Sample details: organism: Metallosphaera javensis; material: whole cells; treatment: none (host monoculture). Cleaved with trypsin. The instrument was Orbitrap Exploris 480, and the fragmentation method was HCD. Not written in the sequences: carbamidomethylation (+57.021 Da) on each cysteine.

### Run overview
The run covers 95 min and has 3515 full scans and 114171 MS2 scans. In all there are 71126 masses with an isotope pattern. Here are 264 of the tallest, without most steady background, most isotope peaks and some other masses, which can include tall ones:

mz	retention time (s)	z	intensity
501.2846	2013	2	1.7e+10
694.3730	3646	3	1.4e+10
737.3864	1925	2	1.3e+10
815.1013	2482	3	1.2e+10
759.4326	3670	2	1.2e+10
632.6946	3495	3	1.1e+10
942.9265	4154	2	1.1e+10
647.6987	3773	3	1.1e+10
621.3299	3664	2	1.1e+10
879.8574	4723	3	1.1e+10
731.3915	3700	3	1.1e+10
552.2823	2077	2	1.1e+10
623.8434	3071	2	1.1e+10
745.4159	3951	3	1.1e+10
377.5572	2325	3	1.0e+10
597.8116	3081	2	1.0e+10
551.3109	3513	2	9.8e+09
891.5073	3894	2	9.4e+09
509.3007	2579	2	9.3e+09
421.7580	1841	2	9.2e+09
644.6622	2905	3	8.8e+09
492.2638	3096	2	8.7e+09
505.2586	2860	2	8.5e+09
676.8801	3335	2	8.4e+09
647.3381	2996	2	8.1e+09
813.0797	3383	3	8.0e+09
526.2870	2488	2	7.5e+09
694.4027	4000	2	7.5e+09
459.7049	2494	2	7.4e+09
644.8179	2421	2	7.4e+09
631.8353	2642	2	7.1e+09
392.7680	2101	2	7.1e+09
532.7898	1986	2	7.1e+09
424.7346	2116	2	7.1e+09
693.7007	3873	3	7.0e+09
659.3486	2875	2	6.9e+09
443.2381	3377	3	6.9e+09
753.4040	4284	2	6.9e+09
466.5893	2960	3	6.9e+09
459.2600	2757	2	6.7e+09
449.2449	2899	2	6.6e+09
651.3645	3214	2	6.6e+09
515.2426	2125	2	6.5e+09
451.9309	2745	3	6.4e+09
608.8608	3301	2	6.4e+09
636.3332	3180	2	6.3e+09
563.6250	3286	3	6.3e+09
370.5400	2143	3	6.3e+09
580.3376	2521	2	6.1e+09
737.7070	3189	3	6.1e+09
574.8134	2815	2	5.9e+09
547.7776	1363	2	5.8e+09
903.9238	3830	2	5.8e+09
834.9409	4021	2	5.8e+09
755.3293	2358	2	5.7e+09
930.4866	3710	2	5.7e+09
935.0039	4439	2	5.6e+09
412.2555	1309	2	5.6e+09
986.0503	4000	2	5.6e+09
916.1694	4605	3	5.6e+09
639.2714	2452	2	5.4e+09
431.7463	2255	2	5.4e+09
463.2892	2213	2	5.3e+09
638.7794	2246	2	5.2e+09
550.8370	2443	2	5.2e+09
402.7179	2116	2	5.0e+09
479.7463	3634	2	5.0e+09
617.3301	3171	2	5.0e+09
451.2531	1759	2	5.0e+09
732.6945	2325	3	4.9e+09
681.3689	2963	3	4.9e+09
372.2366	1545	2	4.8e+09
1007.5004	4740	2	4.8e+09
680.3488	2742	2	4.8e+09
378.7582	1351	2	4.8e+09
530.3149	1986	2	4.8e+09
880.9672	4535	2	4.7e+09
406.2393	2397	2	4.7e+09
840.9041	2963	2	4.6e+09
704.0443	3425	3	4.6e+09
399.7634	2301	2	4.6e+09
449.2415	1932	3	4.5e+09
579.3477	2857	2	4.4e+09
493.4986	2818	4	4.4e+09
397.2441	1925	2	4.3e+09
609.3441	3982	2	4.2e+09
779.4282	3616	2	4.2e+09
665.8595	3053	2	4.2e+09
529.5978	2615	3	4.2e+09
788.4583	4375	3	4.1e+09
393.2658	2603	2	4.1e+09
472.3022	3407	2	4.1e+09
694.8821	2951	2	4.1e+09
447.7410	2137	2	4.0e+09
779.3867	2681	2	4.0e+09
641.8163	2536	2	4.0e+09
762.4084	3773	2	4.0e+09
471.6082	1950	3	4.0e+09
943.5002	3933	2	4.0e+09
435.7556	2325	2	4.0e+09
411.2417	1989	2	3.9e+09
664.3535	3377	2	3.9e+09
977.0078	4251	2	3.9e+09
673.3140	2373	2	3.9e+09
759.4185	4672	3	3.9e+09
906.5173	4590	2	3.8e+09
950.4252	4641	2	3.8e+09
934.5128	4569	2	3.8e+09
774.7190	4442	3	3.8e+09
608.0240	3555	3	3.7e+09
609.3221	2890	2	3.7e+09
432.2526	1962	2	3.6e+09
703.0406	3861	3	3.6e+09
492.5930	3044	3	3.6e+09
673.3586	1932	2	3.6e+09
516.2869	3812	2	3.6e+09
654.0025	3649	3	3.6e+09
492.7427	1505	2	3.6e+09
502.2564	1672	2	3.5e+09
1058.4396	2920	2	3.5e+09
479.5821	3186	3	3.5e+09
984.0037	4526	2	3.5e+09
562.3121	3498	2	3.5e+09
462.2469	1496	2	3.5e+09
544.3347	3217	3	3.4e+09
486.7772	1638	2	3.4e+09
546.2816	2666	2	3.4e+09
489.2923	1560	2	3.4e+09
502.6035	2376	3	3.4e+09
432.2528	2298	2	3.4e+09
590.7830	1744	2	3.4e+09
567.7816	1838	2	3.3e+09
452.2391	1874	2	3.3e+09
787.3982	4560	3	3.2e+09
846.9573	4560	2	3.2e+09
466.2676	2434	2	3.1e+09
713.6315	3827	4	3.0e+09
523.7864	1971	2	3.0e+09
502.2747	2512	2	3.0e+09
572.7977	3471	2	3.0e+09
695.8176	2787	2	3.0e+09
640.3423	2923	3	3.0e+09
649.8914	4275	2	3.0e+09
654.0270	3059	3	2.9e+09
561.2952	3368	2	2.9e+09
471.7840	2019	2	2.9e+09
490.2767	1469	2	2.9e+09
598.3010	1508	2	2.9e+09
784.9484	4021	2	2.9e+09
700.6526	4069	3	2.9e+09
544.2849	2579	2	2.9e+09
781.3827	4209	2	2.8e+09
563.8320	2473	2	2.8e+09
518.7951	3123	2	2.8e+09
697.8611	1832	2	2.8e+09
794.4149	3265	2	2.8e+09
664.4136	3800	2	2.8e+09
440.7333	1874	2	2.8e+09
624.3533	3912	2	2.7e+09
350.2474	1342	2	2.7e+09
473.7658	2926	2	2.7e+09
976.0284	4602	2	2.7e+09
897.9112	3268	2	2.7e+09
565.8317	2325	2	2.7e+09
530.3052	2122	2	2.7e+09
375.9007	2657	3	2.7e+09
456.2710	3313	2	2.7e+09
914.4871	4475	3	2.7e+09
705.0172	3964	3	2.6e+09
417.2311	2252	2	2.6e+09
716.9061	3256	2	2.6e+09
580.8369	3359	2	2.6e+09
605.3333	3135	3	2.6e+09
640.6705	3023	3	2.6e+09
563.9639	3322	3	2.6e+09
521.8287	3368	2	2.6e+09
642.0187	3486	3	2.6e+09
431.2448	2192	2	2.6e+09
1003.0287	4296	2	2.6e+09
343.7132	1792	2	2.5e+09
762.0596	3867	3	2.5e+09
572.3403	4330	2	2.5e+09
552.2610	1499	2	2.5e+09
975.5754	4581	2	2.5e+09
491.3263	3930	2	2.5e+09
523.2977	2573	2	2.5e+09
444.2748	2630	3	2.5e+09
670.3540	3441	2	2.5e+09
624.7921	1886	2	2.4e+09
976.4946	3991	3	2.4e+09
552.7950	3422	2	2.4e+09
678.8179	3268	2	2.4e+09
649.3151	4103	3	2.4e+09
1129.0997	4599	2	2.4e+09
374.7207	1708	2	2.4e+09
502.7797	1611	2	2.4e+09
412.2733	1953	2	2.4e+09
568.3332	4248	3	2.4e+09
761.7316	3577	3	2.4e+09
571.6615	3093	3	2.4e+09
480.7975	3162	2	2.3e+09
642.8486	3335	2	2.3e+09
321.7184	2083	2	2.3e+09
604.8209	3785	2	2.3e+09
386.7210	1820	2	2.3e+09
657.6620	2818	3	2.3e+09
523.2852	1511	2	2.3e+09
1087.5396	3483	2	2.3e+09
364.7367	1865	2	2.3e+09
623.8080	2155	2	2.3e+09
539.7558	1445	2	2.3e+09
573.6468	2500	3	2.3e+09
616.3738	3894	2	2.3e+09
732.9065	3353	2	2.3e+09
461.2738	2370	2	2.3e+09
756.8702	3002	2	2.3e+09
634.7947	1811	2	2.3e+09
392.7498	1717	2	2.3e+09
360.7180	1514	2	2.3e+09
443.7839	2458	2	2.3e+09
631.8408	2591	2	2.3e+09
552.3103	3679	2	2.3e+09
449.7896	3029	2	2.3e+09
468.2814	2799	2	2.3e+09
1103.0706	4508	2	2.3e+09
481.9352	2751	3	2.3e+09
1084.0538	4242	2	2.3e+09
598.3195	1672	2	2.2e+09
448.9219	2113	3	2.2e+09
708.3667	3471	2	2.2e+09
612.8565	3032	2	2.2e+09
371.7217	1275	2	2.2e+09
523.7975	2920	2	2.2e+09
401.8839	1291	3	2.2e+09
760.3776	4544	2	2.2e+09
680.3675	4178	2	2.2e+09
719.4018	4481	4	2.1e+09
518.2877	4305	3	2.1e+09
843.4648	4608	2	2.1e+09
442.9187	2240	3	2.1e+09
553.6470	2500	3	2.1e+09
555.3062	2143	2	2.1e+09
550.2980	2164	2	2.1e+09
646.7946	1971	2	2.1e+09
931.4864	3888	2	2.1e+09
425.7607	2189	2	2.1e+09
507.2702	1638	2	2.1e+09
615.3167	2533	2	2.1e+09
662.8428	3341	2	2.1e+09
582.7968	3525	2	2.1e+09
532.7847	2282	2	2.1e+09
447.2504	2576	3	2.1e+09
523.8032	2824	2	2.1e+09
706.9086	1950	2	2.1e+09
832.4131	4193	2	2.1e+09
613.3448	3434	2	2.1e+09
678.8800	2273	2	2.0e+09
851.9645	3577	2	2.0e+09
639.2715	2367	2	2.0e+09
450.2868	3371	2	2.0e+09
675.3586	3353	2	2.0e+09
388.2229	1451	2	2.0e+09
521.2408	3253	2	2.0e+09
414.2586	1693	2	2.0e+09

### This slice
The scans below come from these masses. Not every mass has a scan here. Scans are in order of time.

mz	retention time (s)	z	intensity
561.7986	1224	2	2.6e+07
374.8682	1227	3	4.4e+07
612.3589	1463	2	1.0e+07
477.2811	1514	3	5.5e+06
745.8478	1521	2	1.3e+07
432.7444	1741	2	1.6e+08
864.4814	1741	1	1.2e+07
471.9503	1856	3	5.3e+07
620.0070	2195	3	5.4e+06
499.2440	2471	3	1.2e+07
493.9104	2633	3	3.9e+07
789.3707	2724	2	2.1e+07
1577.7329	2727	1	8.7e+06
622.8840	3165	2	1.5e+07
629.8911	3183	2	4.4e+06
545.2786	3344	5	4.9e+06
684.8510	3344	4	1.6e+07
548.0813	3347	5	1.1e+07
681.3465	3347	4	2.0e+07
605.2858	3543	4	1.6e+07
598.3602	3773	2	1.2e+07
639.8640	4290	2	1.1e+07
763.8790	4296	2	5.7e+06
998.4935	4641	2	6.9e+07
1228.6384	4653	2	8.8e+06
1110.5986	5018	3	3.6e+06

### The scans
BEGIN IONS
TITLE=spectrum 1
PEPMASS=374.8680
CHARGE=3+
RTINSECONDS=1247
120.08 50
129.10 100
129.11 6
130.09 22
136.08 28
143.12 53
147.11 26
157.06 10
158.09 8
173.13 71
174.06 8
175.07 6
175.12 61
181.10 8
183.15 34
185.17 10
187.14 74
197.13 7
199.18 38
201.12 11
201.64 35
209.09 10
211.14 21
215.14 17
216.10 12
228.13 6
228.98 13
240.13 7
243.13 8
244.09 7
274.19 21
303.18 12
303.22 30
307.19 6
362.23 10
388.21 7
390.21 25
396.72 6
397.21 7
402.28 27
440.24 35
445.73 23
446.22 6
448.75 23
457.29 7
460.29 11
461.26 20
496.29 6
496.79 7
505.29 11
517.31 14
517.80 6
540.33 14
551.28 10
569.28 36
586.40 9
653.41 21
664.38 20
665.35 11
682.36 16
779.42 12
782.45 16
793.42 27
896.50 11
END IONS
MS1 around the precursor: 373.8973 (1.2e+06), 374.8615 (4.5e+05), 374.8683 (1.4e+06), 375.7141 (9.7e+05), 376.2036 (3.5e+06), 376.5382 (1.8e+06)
Annotation:
m/z 175.12: y1
m/z 303.18: y2
m/z 440.24: y3
m/z 569.28: y4
m/z 682.36: y5
m/z 779.42: y6
m/z 390.21: y6²⁺
m/z 215.14: b2
m/z 158.09: y1-NH3
m/z 445.73: y7-H2O²⁺
m/z 446.22: y7-NH3²⁺
m/z 197.13: b2-H2O
m/z 665.35: b6-H2O
m/z 187.14: a2
m/z 129.11: R immonium
Best hit: TIEPIEHQR
Estimated probability: 0.99

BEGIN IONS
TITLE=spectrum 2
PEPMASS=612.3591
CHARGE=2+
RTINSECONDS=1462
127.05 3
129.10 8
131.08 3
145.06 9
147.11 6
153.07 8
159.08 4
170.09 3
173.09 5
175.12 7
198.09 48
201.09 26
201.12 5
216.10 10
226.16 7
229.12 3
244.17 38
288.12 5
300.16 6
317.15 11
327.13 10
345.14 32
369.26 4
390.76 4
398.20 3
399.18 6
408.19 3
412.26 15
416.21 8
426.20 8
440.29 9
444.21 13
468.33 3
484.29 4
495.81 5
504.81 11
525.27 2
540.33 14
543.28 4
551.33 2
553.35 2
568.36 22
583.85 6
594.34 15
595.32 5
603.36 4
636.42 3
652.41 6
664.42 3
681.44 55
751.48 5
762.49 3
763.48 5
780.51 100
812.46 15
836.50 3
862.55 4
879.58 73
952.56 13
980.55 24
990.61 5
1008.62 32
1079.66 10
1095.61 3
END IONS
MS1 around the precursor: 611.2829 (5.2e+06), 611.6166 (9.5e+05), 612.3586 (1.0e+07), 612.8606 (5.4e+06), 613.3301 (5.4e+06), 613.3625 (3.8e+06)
Annotation:
m/z 147.11: y1
m/z 244.17: y2
m/z 412.26: y4
m/z 568.36: y5
m/z 681.44: y6
m/z 780.51: y7
m/z 390.76: y7²⁺
m/z 879.58: y8
m/z 440.29: y8²⁺
m/z 1008.62: y9
m/z 504.81: y9²⁺
m/z 1079.66: y10
m/z 540.33: y10²⁺
m/z 583.85: y11²⁺
m/z 145.06: b2
m/z 216.10: b3
m/z 345.14: b4
m/z 444.21: b5
m/z 543.28: b6
m/z 812.46: b8
m/z 980.55: b10
m/z 129.10: y1-H2O
m/z 226.16: y2-H2O
m/z 551.33: y5-NH3
m/z 664.42: y6-NH3
m/z 763.48: y7-NH3
m/z 862.55: y8-NH3
m/z 990.61: y9-H2O
m/z 495.81: y9-H2O²⁺
m/z 127.05: b2-H2O
m/z 198.09: b3-H2O
m/z 327.13: b4-H2O
m/z 426.20: b5-H2O
m/z 525.27: b6-H2O
m/z 317.15: a4
m/z 416.21: a5
m/z 952.56: a10
m/z 603.36: precursor-H2O²⁺
m/z 131.08: int(SA-CO)
m/z 159.08: int(SA)
m/z 173.09: int(AE-CO)
m/z 201.09: int(AE)
m/z 201.12: int(EV-CO)
m/z 229.12: int(EV)
m/z 288.12: int(SAE)
m/z 300.16: int(AEV)
m/z 369.26: int(VLR)
m/z 468.33: int(VVLR)
Best hit: GSAEVVLRPAPK
Estimated probability: 0.99

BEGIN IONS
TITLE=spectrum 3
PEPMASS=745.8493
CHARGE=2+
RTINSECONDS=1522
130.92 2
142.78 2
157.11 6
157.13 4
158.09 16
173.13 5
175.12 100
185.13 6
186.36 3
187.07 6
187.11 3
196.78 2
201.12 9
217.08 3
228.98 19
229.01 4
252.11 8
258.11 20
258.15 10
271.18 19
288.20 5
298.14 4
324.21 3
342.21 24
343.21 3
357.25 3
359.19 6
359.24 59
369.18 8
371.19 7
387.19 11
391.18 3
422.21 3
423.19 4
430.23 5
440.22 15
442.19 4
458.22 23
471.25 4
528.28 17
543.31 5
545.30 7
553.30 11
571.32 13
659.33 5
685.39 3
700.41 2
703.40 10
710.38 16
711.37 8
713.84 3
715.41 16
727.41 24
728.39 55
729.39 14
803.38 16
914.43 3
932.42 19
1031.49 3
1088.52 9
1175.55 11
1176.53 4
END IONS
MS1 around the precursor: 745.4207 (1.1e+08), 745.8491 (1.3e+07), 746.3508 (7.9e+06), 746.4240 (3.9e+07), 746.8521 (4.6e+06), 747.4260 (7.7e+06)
Annotation:
m/z 175.12: y1
m/z 659.33: y6
m/z 803.38: y8
m/z 932.42: y9
m/z 1031.49: y10
m/z 1088.52: y11
m/z 1175.55: y12
m/z 187.11: b2
m/z 157.11: y1-H2O
m/z 158.09: y1-NH3
m/z 298.14: b3-H2O
m/z 442.19: b5-H2O
Best hit: VSESGVEGSGPMAQR
Estimated probability: 0.99

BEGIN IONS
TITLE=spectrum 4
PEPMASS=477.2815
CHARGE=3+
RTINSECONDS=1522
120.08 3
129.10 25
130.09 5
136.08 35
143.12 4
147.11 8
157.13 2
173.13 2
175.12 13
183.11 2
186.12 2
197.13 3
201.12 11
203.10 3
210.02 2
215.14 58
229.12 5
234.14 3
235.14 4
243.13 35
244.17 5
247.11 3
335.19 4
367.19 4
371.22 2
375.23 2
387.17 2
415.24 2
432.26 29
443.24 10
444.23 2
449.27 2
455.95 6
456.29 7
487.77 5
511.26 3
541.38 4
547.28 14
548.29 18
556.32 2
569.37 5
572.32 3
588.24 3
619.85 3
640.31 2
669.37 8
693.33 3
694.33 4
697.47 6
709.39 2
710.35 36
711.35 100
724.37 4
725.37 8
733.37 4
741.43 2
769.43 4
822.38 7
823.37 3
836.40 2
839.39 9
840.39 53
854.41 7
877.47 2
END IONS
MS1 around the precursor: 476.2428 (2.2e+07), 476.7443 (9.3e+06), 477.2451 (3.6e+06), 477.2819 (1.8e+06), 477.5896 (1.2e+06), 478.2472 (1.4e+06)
Annotation:
m/z 175.12: y1
m/z 375.23: y3
m/z 733.37: y6
m/z 367.19: y6²⁺
m/z 456.29: b4
m/z 569.37: b5
m/z 697.47: b6
m/z 669.37: y6-CH4SO
m/z 335.19: y6-CH4SO²⁺
m/z 572.32: y10-NH3²⁺
m/z 619.85: b11-NH3²⁺
m/z 541.38: a5
m/z 455.95: precursor-CH4SO³⁺
Best hit: RLVSLKPNM(ox)SLR
Estimated probability: 0.35

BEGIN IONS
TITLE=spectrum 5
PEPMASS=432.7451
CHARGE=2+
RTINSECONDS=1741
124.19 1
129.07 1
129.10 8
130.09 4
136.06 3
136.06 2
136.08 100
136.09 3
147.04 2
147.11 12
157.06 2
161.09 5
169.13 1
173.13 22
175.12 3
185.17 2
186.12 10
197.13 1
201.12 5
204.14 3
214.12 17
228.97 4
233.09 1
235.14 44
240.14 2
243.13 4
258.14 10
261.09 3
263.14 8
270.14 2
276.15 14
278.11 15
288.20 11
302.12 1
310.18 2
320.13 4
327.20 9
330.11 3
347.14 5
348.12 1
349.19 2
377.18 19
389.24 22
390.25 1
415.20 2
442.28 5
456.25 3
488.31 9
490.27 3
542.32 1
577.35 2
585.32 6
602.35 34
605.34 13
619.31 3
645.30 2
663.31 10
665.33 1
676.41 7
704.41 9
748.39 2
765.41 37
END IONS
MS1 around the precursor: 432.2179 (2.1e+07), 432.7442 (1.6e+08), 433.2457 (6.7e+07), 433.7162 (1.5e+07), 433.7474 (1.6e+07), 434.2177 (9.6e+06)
Annotation:
m/z 147.11: y1
m/z 276.15: y2
m/z 389.24: y3
m/z 488.31: y4
m/z 602.35: y5
m/z 765.41: y6
m/z 263.14: b2
m/z 377.18: b3
m/z 129.10: y1-H2O
m/z 130.09: y1-NH3
m/z 258.14: y2-H2O
m/z 585.32: y5-NH3
m/z 748.39: y6-NH3
m/z 235.14: a2
m/z 349.19: a3
m/z 186.12: int(NV-CO)
m/z 214.12: int(NV)
m/z 243.13: int(LE)
m/z 278.11: int(YN)
m/z 327.20: int(NVL)
m/z 456.25: int(NVLE)
m/z 490.27: int(YNVL)
m/z 136.08: Y immonium
Best hit: VYNVLEK
Estimated probability: 0.99

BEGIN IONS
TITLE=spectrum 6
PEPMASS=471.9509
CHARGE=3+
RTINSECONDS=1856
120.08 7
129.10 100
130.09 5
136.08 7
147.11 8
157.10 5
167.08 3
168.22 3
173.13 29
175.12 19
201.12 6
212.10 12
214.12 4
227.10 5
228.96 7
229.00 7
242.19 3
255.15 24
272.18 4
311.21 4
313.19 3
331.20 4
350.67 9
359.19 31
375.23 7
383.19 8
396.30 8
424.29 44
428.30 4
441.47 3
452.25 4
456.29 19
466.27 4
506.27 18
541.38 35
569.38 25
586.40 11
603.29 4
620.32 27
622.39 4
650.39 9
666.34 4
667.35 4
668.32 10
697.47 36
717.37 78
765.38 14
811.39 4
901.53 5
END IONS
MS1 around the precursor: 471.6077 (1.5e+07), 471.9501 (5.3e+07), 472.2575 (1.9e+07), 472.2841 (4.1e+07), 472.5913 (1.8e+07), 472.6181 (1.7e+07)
Annotation:
m/z 175.12: y1
m/z 375.23: y3
m/z 506.27: y4
m/z 620.32: y5
m/z 717.37: y6
m/z 359.19: y6²⁺
m/z 456.29: b4
m/z 569.38: b5
m/z 697.47: b6
m/z 603.29: y5-NH3
m/z 350.67: y6-NH3²⁺
m/z 428.30: a4
m/z 541.38: a5
m/z 466.27: precursor-NH3³⁺
Best hit: RLVSLKPNMSLR
Estimated probability: 0.98

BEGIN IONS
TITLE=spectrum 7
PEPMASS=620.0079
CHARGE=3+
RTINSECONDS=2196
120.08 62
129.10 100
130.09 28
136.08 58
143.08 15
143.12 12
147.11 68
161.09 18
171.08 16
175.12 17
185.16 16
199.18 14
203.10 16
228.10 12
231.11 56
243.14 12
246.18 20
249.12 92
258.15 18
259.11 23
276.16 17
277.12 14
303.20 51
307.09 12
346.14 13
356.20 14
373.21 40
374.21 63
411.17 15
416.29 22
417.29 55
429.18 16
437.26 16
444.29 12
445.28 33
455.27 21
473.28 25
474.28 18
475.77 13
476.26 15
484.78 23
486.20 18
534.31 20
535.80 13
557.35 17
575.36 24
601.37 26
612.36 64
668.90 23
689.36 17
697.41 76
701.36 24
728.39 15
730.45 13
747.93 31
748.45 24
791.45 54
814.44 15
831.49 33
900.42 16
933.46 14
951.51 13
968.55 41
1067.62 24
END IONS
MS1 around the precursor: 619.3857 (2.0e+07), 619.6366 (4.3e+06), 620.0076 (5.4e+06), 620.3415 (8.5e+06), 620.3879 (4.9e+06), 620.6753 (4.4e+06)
Annotation:
m/z 147.11: y1
m/z 276.16: y2
m/z 730.45: y7
m/z 831.49: y8
m/z 968.55: y9
m/z 484.78: y9²⁺
m/z 1067.62: y10
m/z 534.31: y10²⁺
m/z 612.36: y12²⁺
m/z 668.90: y13²⁺
m/z 697.41: y14²⁺
m/z 747.93: y15²⁺
m/z 791.45: y16²⁺
m/z 277.12: b2
m/z 129.10: y1-H2O
m/z 130.09: y1-NH3
m/z 258.15: y2-H2O
m/z 475.77: y9-H2O²⁺
m/z 259.11: b2-H2O
m/z 346.14: b3-H2O
m/z 249.12: a2
m/z 143.08: int(AA)
m/z 120.08: F immonium
Best hit: EFSTGLGVVHTAKLAAEK
Estimated probability: 0.99

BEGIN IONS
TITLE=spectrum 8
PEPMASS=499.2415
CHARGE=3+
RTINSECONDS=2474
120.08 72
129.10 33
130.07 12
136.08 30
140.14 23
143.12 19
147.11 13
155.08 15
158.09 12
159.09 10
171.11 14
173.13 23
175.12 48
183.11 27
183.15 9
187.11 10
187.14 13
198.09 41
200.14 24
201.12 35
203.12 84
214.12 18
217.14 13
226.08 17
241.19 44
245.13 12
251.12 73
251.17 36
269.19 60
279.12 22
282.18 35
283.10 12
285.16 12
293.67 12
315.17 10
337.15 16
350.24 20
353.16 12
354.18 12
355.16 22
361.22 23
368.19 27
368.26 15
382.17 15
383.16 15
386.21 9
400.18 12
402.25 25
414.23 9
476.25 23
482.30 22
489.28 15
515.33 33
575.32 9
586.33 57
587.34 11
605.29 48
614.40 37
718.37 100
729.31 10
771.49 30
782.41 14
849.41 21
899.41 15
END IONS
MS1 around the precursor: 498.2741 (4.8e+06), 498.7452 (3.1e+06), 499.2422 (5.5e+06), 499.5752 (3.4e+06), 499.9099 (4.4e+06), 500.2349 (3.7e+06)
Annotation:
m/z 175.12: y1
m/z 489.28: y4
m/z 586.33: y5
m/z 293.67: y5²⁺
m/z 158.09: y1-NH3
m/z 245.13: y2-NH3
m/z 285.16: y5-NH3²⁺
m/z 159.09: W immonium
Best hit: M(ox)DNHPWLPNISR
Estimated probability: 0.90

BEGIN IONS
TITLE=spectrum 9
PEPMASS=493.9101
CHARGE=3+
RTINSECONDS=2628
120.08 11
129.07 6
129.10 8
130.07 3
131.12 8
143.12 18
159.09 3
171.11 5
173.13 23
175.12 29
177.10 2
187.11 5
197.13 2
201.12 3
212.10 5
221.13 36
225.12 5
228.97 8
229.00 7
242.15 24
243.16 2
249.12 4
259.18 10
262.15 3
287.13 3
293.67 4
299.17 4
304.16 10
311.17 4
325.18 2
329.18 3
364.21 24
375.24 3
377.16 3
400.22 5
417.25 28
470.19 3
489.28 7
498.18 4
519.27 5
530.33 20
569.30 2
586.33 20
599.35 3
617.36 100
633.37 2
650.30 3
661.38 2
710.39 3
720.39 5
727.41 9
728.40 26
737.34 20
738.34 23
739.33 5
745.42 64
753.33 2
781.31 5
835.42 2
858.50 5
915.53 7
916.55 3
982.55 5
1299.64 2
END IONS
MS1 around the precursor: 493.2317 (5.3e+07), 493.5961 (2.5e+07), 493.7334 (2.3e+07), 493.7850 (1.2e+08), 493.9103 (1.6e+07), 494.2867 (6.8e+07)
Against scan 8, this peptide measures about 15.99 Da lighter. The peaks in common include scan 8's y1, y4, y5 and y5²⁺.
Annotation:
m/z 175.12: y1
m/z 262.15: y2
m/z 375.24: y3
m/z 489.28: y4
m/z 586.33: y5
m/z 293.67: y5²⁺
m/z 982.55: y8
m/z 498.18: b4
m/z 781.31: b6
m/z 569.30: y5-NH3
m/z 470.19: a4
m/z 159.09: W immonium
Best hit: MDNHPWLPNISR
Estimated probability: 0.90
Likely also present: AGLQSILER, 2+, precursor 493.79. Ions: b2 129.07, b3 242.15, y2 304.16, y3 417.25, y4 530.33, y5 617.36, y6 745.42, y7 858.50, y8 915.53

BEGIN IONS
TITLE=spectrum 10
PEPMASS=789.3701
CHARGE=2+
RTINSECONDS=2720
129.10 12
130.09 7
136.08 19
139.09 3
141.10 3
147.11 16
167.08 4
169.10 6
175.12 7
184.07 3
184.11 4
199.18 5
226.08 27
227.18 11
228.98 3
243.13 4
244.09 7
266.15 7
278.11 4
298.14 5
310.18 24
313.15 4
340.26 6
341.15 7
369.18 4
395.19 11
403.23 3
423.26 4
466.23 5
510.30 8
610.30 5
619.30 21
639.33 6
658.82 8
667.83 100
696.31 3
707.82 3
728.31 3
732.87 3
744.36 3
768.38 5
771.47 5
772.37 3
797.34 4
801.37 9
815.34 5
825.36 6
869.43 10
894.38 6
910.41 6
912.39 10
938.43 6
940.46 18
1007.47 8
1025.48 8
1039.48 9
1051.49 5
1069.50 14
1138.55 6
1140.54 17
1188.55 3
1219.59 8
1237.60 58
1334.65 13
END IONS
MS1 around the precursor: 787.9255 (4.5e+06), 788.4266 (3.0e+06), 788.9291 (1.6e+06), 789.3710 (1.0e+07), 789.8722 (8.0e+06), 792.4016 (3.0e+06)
Annotation:
m/z 147.11: y1
m/z 310.18: y2
m/z 423.26: y3
m/z 510.30: y4
m/z 639.33: y5
m/z 768.38: y6
m/z 869.43: y7
m/z 940.46: y8
m/z 1069.50: y9
m/z 1140.54: y10
m/z 1237.60: y11
m/z 619.30: y11²⁺
m/z 1334.65: y12
m/z 667.83: y12²⁺
m/z 244.09: b2
m/z 341.15: b3
m/z 129.10: y1-H2O
m/z 130.09: y1-NH3
m/z 1051.49: y9-H2O
m/z 1219.59: y11-H2O
m/z 610.30: y11-H2O²⁺
m/z 658.82: y12-H2O²⁺
m/z 226.08: b2-H2O
m/z 313.15: a3
m/z 141.10: int(PA-CO)
m/z 169.10: int(PA)
m/z 266.15: int(PPA)
m/z 298.14: int(PAE)
m/z 369.18: int(PAEA)
m/z 395.19: int(PPAE)
m/z 466.23: int(PPAEA)
m/z 136.08: Y immonium
Best hit: (ac)-SNPPAEATEESIYK
Estimated probability: 0.99
Likely also present: ILIVVTHGPEDLDR, 2+, precursor 788.94. Ions: y1 175.12, b2 227.18, b3 340.26, y3 403.23, y6 744.36, y7 801.37, y8 938.43, y9 1039.48, y10 1138.55

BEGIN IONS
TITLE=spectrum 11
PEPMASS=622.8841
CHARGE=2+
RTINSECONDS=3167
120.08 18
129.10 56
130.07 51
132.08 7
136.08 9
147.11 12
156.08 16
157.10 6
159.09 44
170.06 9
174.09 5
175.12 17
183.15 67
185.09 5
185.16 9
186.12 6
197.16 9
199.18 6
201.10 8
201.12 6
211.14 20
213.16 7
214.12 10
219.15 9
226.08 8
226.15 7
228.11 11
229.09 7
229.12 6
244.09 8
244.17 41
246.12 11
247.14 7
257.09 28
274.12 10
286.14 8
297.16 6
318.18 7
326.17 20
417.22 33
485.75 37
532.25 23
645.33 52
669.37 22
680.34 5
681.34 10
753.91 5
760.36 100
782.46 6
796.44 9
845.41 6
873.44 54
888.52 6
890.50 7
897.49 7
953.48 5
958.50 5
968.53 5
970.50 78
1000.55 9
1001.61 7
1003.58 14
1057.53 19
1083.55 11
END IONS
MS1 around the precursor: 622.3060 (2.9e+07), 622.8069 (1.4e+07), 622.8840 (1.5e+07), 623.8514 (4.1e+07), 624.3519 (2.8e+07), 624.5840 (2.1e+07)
Annotation:
m/z 147.11: y1
m/z 244.17: y2
m/z 890.50: y8
m/z 1003.58: y9
m/z 888.52: b8
m/z 1001.61: b9
m/z 129.10: y1-H2O
m/z 226.15: y2-H2O
m/z 120.08: F immonium
Best hit: KILEFLSGIPK
Estimated probability: 0.90

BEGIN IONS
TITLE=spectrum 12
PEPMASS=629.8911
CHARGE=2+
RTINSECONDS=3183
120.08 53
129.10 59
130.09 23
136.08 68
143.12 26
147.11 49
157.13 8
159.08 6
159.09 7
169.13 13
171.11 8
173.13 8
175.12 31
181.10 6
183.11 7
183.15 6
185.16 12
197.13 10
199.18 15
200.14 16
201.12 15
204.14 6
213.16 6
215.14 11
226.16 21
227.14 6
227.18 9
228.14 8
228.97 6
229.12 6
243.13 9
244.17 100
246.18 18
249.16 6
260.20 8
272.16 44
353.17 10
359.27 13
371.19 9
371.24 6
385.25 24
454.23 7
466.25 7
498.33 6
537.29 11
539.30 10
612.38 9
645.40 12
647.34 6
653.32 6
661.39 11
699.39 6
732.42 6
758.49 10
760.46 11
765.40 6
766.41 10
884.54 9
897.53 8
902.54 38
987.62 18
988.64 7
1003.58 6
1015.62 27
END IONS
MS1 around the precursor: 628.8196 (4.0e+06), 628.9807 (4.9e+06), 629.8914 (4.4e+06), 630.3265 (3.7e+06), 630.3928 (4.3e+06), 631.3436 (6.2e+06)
Relative to scan 11, the neutral mass is about 14.01 Da heavier. The peaks in common include scan 11's y1, y2 and y9. Moved by the same mass: that scan's b8 to 902.54, b9 to 1015.62.
Annotation:
m/z 147.11: y1
m/z 244.17: y2
m/z 1003.58: y9
m/z 498.33: b4
m/z 645.40: b5
m/z 758.49: b6
m/z 902.54: b8
m/z 1015.62: b9
m/z 129.10: y1-H2O
m/z 130.09: y1-NH3
m/z 226.16: y2-H2O
m/z 227.14: y2-NH3
m/z 987.62: a9
m/z 120.08: F immonium
Best hit: K(me)ILEFLSGIPK
Estimated probability: 0.90

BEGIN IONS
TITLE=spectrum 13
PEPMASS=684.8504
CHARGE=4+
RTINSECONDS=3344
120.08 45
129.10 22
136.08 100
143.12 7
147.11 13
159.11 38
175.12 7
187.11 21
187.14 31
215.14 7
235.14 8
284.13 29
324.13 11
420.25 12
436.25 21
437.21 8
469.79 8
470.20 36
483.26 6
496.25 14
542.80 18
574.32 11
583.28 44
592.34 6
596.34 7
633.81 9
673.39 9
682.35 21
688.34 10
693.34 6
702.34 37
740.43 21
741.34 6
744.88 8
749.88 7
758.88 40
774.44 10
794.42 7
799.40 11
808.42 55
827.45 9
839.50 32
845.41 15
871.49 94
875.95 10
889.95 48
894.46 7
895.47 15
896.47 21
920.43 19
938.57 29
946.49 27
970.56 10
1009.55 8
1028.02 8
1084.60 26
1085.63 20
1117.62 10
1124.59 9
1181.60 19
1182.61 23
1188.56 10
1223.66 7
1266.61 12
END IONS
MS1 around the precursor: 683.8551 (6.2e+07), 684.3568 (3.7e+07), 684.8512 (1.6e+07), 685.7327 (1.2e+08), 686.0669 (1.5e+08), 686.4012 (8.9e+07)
Annotation:
m/z 284.13: y2
m/z 470.20: y4
m/z 583.28: y5
m/z 682.35: y6
m/z 845.41: y7
m/z 827.45: b7
m/z 1266.61: b11
m/z 633.81: b11²⁺
m/z 702.34: b12²⁺
m/z 758.88: b13²⁺
m/z 808.42: b14²⁺
m/z 889.95: b15²⁺
m/z 946.49: b16²⁺
m/z 1028.02: b17²⁺
m/z 693.34: b12-H2O²⁺
m/z 749.88: b13-H2O²⁺
m/z 324.13: int(GEH)
m/z 437.21: int(IGEH)
m/z 136.08: Y immonium
Best hit: EVIK(me)VEDGNMHHLVYLYVIGEHQ
Estimated probability: 0.40
Close rivals: EVIKVED(me)GNMHHLVYLYVIGEHQ - 0.25; E(me)VIKVEDGNMHHLVYLYVIGEHQ - 0.10; EVIKVE(me)DGNMHHLVYLYVIGEHQ - 0.10
Localization is not certain.

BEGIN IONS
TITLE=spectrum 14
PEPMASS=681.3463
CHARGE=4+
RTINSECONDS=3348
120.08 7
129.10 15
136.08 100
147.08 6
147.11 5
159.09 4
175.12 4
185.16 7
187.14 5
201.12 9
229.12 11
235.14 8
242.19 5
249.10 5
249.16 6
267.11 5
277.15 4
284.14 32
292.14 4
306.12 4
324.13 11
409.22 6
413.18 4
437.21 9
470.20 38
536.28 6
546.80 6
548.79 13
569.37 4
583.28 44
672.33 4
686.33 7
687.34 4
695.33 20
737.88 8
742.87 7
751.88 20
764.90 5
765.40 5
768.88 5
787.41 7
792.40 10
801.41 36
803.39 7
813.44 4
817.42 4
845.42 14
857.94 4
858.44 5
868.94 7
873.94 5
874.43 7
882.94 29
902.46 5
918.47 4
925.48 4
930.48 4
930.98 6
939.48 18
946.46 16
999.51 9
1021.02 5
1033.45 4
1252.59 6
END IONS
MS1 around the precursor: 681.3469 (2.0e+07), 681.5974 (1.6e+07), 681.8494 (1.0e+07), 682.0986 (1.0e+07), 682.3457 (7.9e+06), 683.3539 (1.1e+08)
Annotation:
m/z 147.08: y1
m/z 284.14: y2
m/z 413.18: y3
m/z 470.20: y4
m/z 583.28: y5
m/z 292.14: y5²⁺
m/z 845.42: y7
m/z 229.12: b2
m/z 569.37: b5
m/z 813.44: b7
m/z 1252.59: b11
m/z 695.33: b12²⁺
m/z 751.88: b13²⁺
m/z 801.41: b14²⁺
m/z 882.94: b15²⁺
m/z 939.48: b16²⁺
m/z 1021.02: b17²⁺
m/z 267.11: y2-NH3
m/z 946.46: y16-H2O²⁺
m/z 686.33: b12-H2O²⁺
m/z 742.87: b13-H2O²⁺
m/z 792.40: b14-H2O²⁺
m/z 873.94: b15-H2O²⁺
m/z 874.43: b15-NH3²⁺
m/z 930.48: b16-H2O²⁺
m/z 930.98: b16-NH3²⁺
m/z 201.12: a2
m/z 242.19: int(IK)
m/z 249.16: int(YL-CO)
m/z 277.15: int(YL)
m/z 306.12: int(GEH-H2O)
m/z 324.13: int(GEH)
m/z 437.21: int(IGEH)
m/z 136.08: Y immonium
Best hit: EVIKVEDGNMHHLVYLYVIGEHQ
Estimated probability: 0.99

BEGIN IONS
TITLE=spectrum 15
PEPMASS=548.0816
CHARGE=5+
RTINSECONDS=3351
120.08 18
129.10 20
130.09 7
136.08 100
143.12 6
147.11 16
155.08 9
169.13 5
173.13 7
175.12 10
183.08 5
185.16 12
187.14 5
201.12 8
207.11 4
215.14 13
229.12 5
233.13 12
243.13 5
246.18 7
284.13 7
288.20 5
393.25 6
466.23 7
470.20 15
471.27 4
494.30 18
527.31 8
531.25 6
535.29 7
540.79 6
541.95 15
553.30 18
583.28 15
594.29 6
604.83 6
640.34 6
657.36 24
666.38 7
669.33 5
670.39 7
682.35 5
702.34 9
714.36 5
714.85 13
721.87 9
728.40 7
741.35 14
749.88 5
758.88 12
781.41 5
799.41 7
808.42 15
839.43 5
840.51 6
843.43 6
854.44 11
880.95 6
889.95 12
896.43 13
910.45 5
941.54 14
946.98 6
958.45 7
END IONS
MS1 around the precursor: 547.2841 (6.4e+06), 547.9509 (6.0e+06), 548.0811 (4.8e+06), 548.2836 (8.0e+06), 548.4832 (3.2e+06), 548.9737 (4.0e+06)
Annotation:
m/z 284.13: y2
m/z 470.20: y4
m/z 583.28: y5
m/z 682.35: y6
m/z 229.12: b2
m/z 702.34: b12²⁺
m/z 758.88: b13²⁺
m/z 808.42: b14²⁺
m/z 889.95: b15²⁺
m/z 749.88: b13-H2O²⁺
m/z 799.41: b14-H2O²⁺
m/z 880.95: b15-H2O²⁺
m/z 201.12: a2
m/z 136.08: Y immonium
Best hit: EVIK(me)VEDGNMHHLVYLYVIGEHQ
Estimated probability: 0.15
Close rivals: EVIKVED(me)GNMHHLVYLYVIGEHQ - 0.10; E(me)VIKVEDGNMHHLVYLYVIGEHQ - 0.05; EVIKVE(me)DGNMHHLVYLYVIGEHQ - 0.05
Localization is not certain.

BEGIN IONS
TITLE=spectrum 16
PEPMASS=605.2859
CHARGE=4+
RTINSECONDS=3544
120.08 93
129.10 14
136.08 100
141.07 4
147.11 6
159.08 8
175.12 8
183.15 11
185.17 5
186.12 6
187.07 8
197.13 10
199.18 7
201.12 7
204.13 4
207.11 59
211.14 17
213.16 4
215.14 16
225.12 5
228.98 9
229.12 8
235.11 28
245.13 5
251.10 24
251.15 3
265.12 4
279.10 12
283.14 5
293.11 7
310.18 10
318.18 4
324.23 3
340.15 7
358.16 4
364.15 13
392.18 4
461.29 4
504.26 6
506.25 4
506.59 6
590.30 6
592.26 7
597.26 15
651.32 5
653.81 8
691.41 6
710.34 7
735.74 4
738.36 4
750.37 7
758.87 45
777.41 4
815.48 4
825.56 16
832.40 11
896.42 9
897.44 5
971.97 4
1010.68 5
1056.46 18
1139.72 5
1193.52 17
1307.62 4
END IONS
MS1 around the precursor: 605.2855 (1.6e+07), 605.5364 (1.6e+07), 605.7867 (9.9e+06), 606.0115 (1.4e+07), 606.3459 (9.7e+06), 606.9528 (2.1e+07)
Annotation:
m/z 147.11: y1
m/z 310.18: y2
m/z 504.26: y4
m/z 651.32: y5
m/z 738.36: y6
m/z 896.42: y8
m/z 1056.46: y9
m/z 1193.52: y10
m/z 597.26: y10²⁺
m/z 653.81: y11²⁺
m/z 710.34: y12²⁺
m/z 758.87: y13²⁺
m/z 506.25: y13³⁺
m/z 832.40: y14²⁺
m/z 235.11: b2
m/z 364.15: b3
m/z 592.26: b5
m/z 129.10: y1-H2O
m/z 750.37: y13-NH3²⁺
m/z 207.11: a2
m/z 141.07: int(GT-H2O)
m/z 159.08: int(GT)
m/z 183.15: int(PL-CO)
m/z 201.12: int(ID-CO)
m/z 211.14: int(PL)
m/z 229.12: int(ID)
m/z 245.13: int(FP)
m/z 251.10: int(DY-CO)
m/z 251.15: int(IH)
m/z 265.12: int(YE-CO)
m/z 279.10: int(DY)
m/z 293.11: int(YE)
m/z 324.23: int(PLI)
m/z 340.15: int(EID-H2O)
m/z 358.16: int(EID)
m/z 392.18: int(IDY)
m/z 461.29: int(PLIH)
m/z 120.08: F immonium
m/z 136.08: Y immonium
m/z 506.59: y13³⁺+i
Best hit: AYEIDYFPLIHCGTSFGHYK
Estimated probability: 0.99

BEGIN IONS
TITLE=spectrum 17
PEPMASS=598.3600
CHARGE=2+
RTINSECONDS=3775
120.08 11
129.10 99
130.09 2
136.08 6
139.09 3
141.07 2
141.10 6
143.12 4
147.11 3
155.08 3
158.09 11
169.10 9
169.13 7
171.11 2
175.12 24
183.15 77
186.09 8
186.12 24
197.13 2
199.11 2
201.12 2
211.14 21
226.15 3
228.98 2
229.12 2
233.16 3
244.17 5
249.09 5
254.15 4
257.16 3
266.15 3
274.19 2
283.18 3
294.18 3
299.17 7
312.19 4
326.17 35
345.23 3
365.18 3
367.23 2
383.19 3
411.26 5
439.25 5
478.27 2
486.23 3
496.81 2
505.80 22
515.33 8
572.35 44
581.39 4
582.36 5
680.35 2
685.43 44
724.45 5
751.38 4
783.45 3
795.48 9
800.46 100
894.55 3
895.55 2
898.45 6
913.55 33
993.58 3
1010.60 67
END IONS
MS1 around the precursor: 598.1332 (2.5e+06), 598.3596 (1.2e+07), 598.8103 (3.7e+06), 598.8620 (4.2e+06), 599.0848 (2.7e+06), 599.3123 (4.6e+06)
Annotation:
m/z 175.12: y1
m/z 274.19: y2
m/z 345.23: y3
m/z 515.33: y5
m/z 572.35: y6
m/z 685.43: y7
m/z 800.46: y8
m/z 913.55: y9
m/z 1010.60: y10
m/z 505.80: y10²⁺
m/z 186.12: b2
m/z 283.18: b3
m/z 158.09: y1-NH3
m/z 257.16: y2-NH3
m/z 169.10: b2-NH3
m/z 266.15: b3-NH3
m/z 143.12: int(LG-CO)
m/z 171.11: int(LG)
m/z 183.15: int(PI-CO)
m/z 201.12: int(ID-CO)
m/z 211.14: int(PI)
m/z 226.15: int(KP)
m/z 229.12: int(ID)
m/z 299.17: int(GGLA)
m/z 326.17: int(PID)
m/z 439.25: int(PIDL)
Best hit: GKPIDLGGLAVR
Estimated probability: 0.99

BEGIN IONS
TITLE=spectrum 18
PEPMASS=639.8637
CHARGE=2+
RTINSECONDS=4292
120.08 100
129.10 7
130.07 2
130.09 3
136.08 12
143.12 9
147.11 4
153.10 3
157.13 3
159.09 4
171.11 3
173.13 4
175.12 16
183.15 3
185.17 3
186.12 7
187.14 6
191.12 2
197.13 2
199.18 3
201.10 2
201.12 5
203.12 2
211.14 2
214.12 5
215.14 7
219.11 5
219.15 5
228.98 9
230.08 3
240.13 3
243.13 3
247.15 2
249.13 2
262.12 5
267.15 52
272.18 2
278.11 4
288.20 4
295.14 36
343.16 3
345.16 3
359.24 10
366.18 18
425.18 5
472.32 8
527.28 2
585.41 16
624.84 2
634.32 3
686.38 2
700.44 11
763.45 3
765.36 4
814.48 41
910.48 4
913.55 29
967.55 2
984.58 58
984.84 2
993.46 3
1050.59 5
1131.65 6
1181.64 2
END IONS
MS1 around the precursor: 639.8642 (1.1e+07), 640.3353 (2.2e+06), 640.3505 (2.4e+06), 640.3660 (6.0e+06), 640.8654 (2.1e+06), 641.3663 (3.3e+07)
Annotation: none made
Best hit: no reliable match

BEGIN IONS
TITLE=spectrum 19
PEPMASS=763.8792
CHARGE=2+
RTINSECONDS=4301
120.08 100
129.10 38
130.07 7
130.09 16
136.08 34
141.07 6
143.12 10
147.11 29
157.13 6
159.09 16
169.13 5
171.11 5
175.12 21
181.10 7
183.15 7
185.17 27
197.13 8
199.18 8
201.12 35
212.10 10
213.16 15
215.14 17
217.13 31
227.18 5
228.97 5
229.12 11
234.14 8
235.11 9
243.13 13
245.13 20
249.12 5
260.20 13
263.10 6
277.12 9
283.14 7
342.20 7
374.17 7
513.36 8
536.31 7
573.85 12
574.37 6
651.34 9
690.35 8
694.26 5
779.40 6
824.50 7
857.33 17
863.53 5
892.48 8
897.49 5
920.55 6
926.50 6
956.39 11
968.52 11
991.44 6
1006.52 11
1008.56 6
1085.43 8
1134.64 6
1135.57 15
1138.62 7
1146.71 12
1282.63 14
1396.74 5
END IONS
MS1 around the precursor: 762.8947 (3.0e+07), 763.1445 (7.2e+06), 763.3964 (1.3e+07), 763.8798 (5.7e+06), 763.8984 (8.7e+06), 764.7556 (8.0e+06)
Annotation:
m/z 147.11: y1
m/z 260.20: y2
m/z 536.31: y4
m/z 651.34: y5
m/z 779.40: y6
m/z 892.48: y7
m/z 1006.52: y8
m/z 1135.57: y9
m/z 1282.63: y10
m/z 690.35: y11²⁺
m/z 245.13: b2
m/z 991.44: b8
m/z 129.10: y1-H2O
m/z 130.09: y1-NH3
m/z 217.13: a2
m/z 374.17: int(PFE)
m/z 120.08: F immonium
Best hit: FPFENLQDFEIK
Estimated probability: 0.99

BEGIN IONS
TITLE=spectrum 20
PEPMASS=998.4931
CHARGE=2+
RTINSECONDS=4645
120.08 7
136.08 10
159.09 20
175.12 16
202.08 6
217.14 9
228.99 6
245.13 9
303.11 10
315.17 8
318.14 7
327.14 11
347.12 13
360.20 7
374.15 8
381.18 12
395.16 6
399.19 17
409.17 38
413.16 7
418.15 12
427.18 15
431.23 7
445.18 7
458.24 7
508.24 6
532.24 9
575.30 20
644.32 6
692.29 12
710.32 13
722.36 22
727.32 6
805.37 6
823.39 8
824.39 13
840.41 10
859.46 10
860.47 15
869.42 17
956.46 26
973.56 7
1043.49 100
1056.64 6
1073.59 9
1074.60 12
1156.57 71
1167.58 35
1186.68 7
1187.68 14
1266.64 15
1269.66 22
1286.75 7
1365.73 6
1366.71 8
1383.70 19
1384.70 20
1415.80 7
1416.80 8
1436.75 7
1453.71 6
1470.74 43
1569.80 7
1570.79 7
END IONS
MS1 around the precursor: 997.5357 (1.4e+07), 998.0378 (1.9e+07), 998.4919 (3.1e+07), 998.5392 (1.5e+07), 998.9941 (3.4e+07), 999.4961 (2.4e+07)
Annotation:
m/z 824.39: y6
m/z 1167.58: y9
m/z 1266.64: y10
m/z 1365.73: y11
m/z 1436.75: y12
m/z 347.12: b2
m/z 418.15: b3
m/z 575.30: y9-H2O²⁺
m/z 120.08: F immonium
m/z 159.09: W immonium
Best hit: WCAAAAVVPFVNWFTEK
Estimated probability: 0.90

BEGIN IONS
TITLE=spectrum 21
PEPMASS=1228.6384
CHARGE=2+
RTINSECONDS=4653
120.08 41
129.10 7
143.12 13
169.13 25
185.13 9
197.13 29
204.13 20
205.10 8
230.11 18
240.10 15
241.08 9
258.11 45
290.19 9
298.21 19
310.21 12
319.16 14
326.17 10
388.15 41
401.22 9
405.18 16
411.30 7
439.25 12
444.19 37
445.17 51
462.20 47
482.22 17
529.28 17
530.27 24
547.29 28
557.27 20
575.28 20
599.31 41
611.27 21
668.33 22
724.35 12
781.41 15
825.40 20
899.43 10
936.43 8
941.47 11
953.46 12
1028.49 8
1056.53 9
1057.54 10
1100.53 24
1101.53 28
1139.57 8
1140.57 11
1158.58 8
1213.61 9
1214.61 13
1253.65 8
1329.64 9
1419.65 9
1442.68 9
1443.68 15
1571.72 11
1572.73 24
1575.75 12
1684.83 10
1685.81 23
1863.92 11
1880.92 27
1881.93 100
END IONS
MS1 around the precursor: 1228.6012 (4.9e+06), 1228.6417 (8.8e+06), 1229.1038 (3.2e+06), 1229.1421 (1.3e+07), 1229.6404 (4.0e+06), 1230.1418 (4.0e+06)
Annotation:
m/z 599.31: y6
m/z 899.43: y9
m/z 1028.49: y10
m/z 1419.65: y13
m/z 1575.75: y15
m/z 185.13: b2
m/z 298.21: b3
m/z 411.30: b4
m/z 129.10: y1-H2O
m/z 825.40: y8-NH3
Best hit: IALLLDELGVDYIEGGWPGSNPK
Estimated probability: 0.90

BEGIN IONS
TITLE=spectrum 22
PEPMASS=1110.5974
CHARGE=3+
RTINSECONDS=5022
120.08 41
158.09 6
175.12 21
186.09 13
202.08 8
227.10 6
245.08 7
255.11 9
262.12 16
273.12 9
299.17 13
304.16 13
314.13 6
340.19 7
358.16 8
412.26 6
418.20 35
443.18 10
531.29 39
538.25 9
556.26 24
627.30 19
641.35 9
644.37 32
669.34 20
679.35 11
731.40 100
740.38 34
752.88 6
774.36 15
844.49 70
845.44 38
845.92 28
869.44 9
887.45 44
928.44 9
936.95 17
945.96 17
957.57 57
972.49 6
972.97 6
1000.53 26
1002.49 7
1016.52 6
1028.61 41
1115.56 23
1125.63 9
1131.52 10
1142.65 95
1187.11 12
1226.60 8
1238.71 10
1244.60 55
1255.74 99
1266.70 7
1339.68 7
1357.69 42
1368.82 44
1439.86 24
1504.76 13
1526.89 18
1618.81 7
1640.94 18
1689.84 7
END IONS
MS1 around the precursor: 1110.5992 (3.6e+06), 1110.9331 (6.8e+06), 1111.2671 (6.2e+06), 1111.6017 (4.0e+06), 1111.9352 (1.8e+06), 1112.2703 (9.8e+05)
Annotation:
m/z 175.12: y1
m/z 304.16: y2
m/z 418.20: y3
m/z 531.29: y4
m/z 644.37: y5
m/z 731.40: y6
m/z 844.49: y7
m/z 957.57: y8
m/z 1028.61: y9
m/z 1142.65: y10
m/z 1255.74: y11
m/z 1368.82: y12
m/z 1439.86: y13
m/z 1526.89: y14
m/z 1640.94: y15
m/z 340.19: b3
m/z 556.26: b5
m/z 669.34: b6
m/z 740.38: b7
m/z 887.45: b8
m/z 1000.53: b9
m/z 1115.56: b10
m/z 1244.60: b11
m/z 1357.69: b12
m/z 1504.76: b13
m/z 1618.81: b14
m/z 1689.84: b15
m/z 158.09: y1-NH3
m/z 1125.63: y10-NH3
m/z 1238.71: y11-NH3
m/z 538.25: b5-H2O
m/z 869.44: b8-H2O
m/z 1226.60: b11-H2O
m/z 1339.68: b12-H2O
m/z 641.35: a6
m/z 186.09: int(NA)
m/z 202.08: int(NS)
m/z 227.10: int(PE)
m/z 245.08: int(DE)
m/z 255.11: int(ANS-H2O)
m/z 262.12: int(FN)
m/z 273.12: int(ANS)
m/z 299.17: int(LNA)
m/z 314.13: int(PES)
m/z 358.16: int(LDE)
m/z 443.18: int(PESE)
m/z 627.30: int(PESELA)
m/z 120.08: F immonium
Best hit: LPESELAFLDEIFNANSAILNALLSLLNER
Estimated probability: 0.95

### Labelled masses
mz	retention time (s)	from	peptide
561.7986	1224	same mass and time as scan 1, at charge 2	TIEPIEHQR
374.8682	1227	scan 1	TIEPIEHQR
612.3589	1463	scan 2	GSAEVVLRPAPK
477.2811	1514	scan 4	RLVSLKPNM(ox)SLR (only a guess)
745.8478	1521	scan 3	VSESGVEGSGPMAQR
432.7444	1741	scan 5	VYNVLEK
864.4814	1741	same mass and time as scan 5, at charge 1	VYNVLEK
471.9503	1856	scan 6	RLVSLKPNMSLR
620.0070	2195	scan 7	EFSTGLGVVHTAKLAAEK
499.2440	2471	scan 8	M(ox)DNHPWLPNISR
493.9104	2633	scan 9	MDNHPWLPNISR
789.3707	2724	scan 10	(ac)-SNPPAEATEESIYK
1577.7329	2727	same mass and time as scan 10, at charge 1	(ac)-SNPPAEATEESIYK
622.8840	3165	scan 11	KILEFLSGIPK
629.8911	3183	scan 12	K(me)ILEFLSGIPK
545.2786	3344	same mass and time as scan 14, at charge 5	EVIKVEDGNMHHLVYLYVIGEHQ
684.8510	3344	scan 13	EVIK(me)VEDGNMHHLVYLYVIGEHQ (site uncertain)
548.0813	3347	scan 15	EVIK(me)VEDGNMHHLVYLYVIGEHQ (only a guess)
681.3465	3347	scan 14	EVIKVEDGNMHHLVYLYVIGEHQ
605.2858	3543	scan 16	AYEIDYFPLIHCGTSFGHYK
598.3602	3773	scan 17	GKPIDLGGLAVR
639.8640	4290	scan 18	unknown
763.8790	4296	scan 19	FPFENLQDFEIK
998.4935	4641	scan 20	WCAAAAVVPFVNWFTEK
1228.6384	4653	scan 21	IALLLDELGVDYIEGGWPGSNPK
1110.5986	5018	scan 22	LPESELAFLDEIFNANSAILNALLSLLNER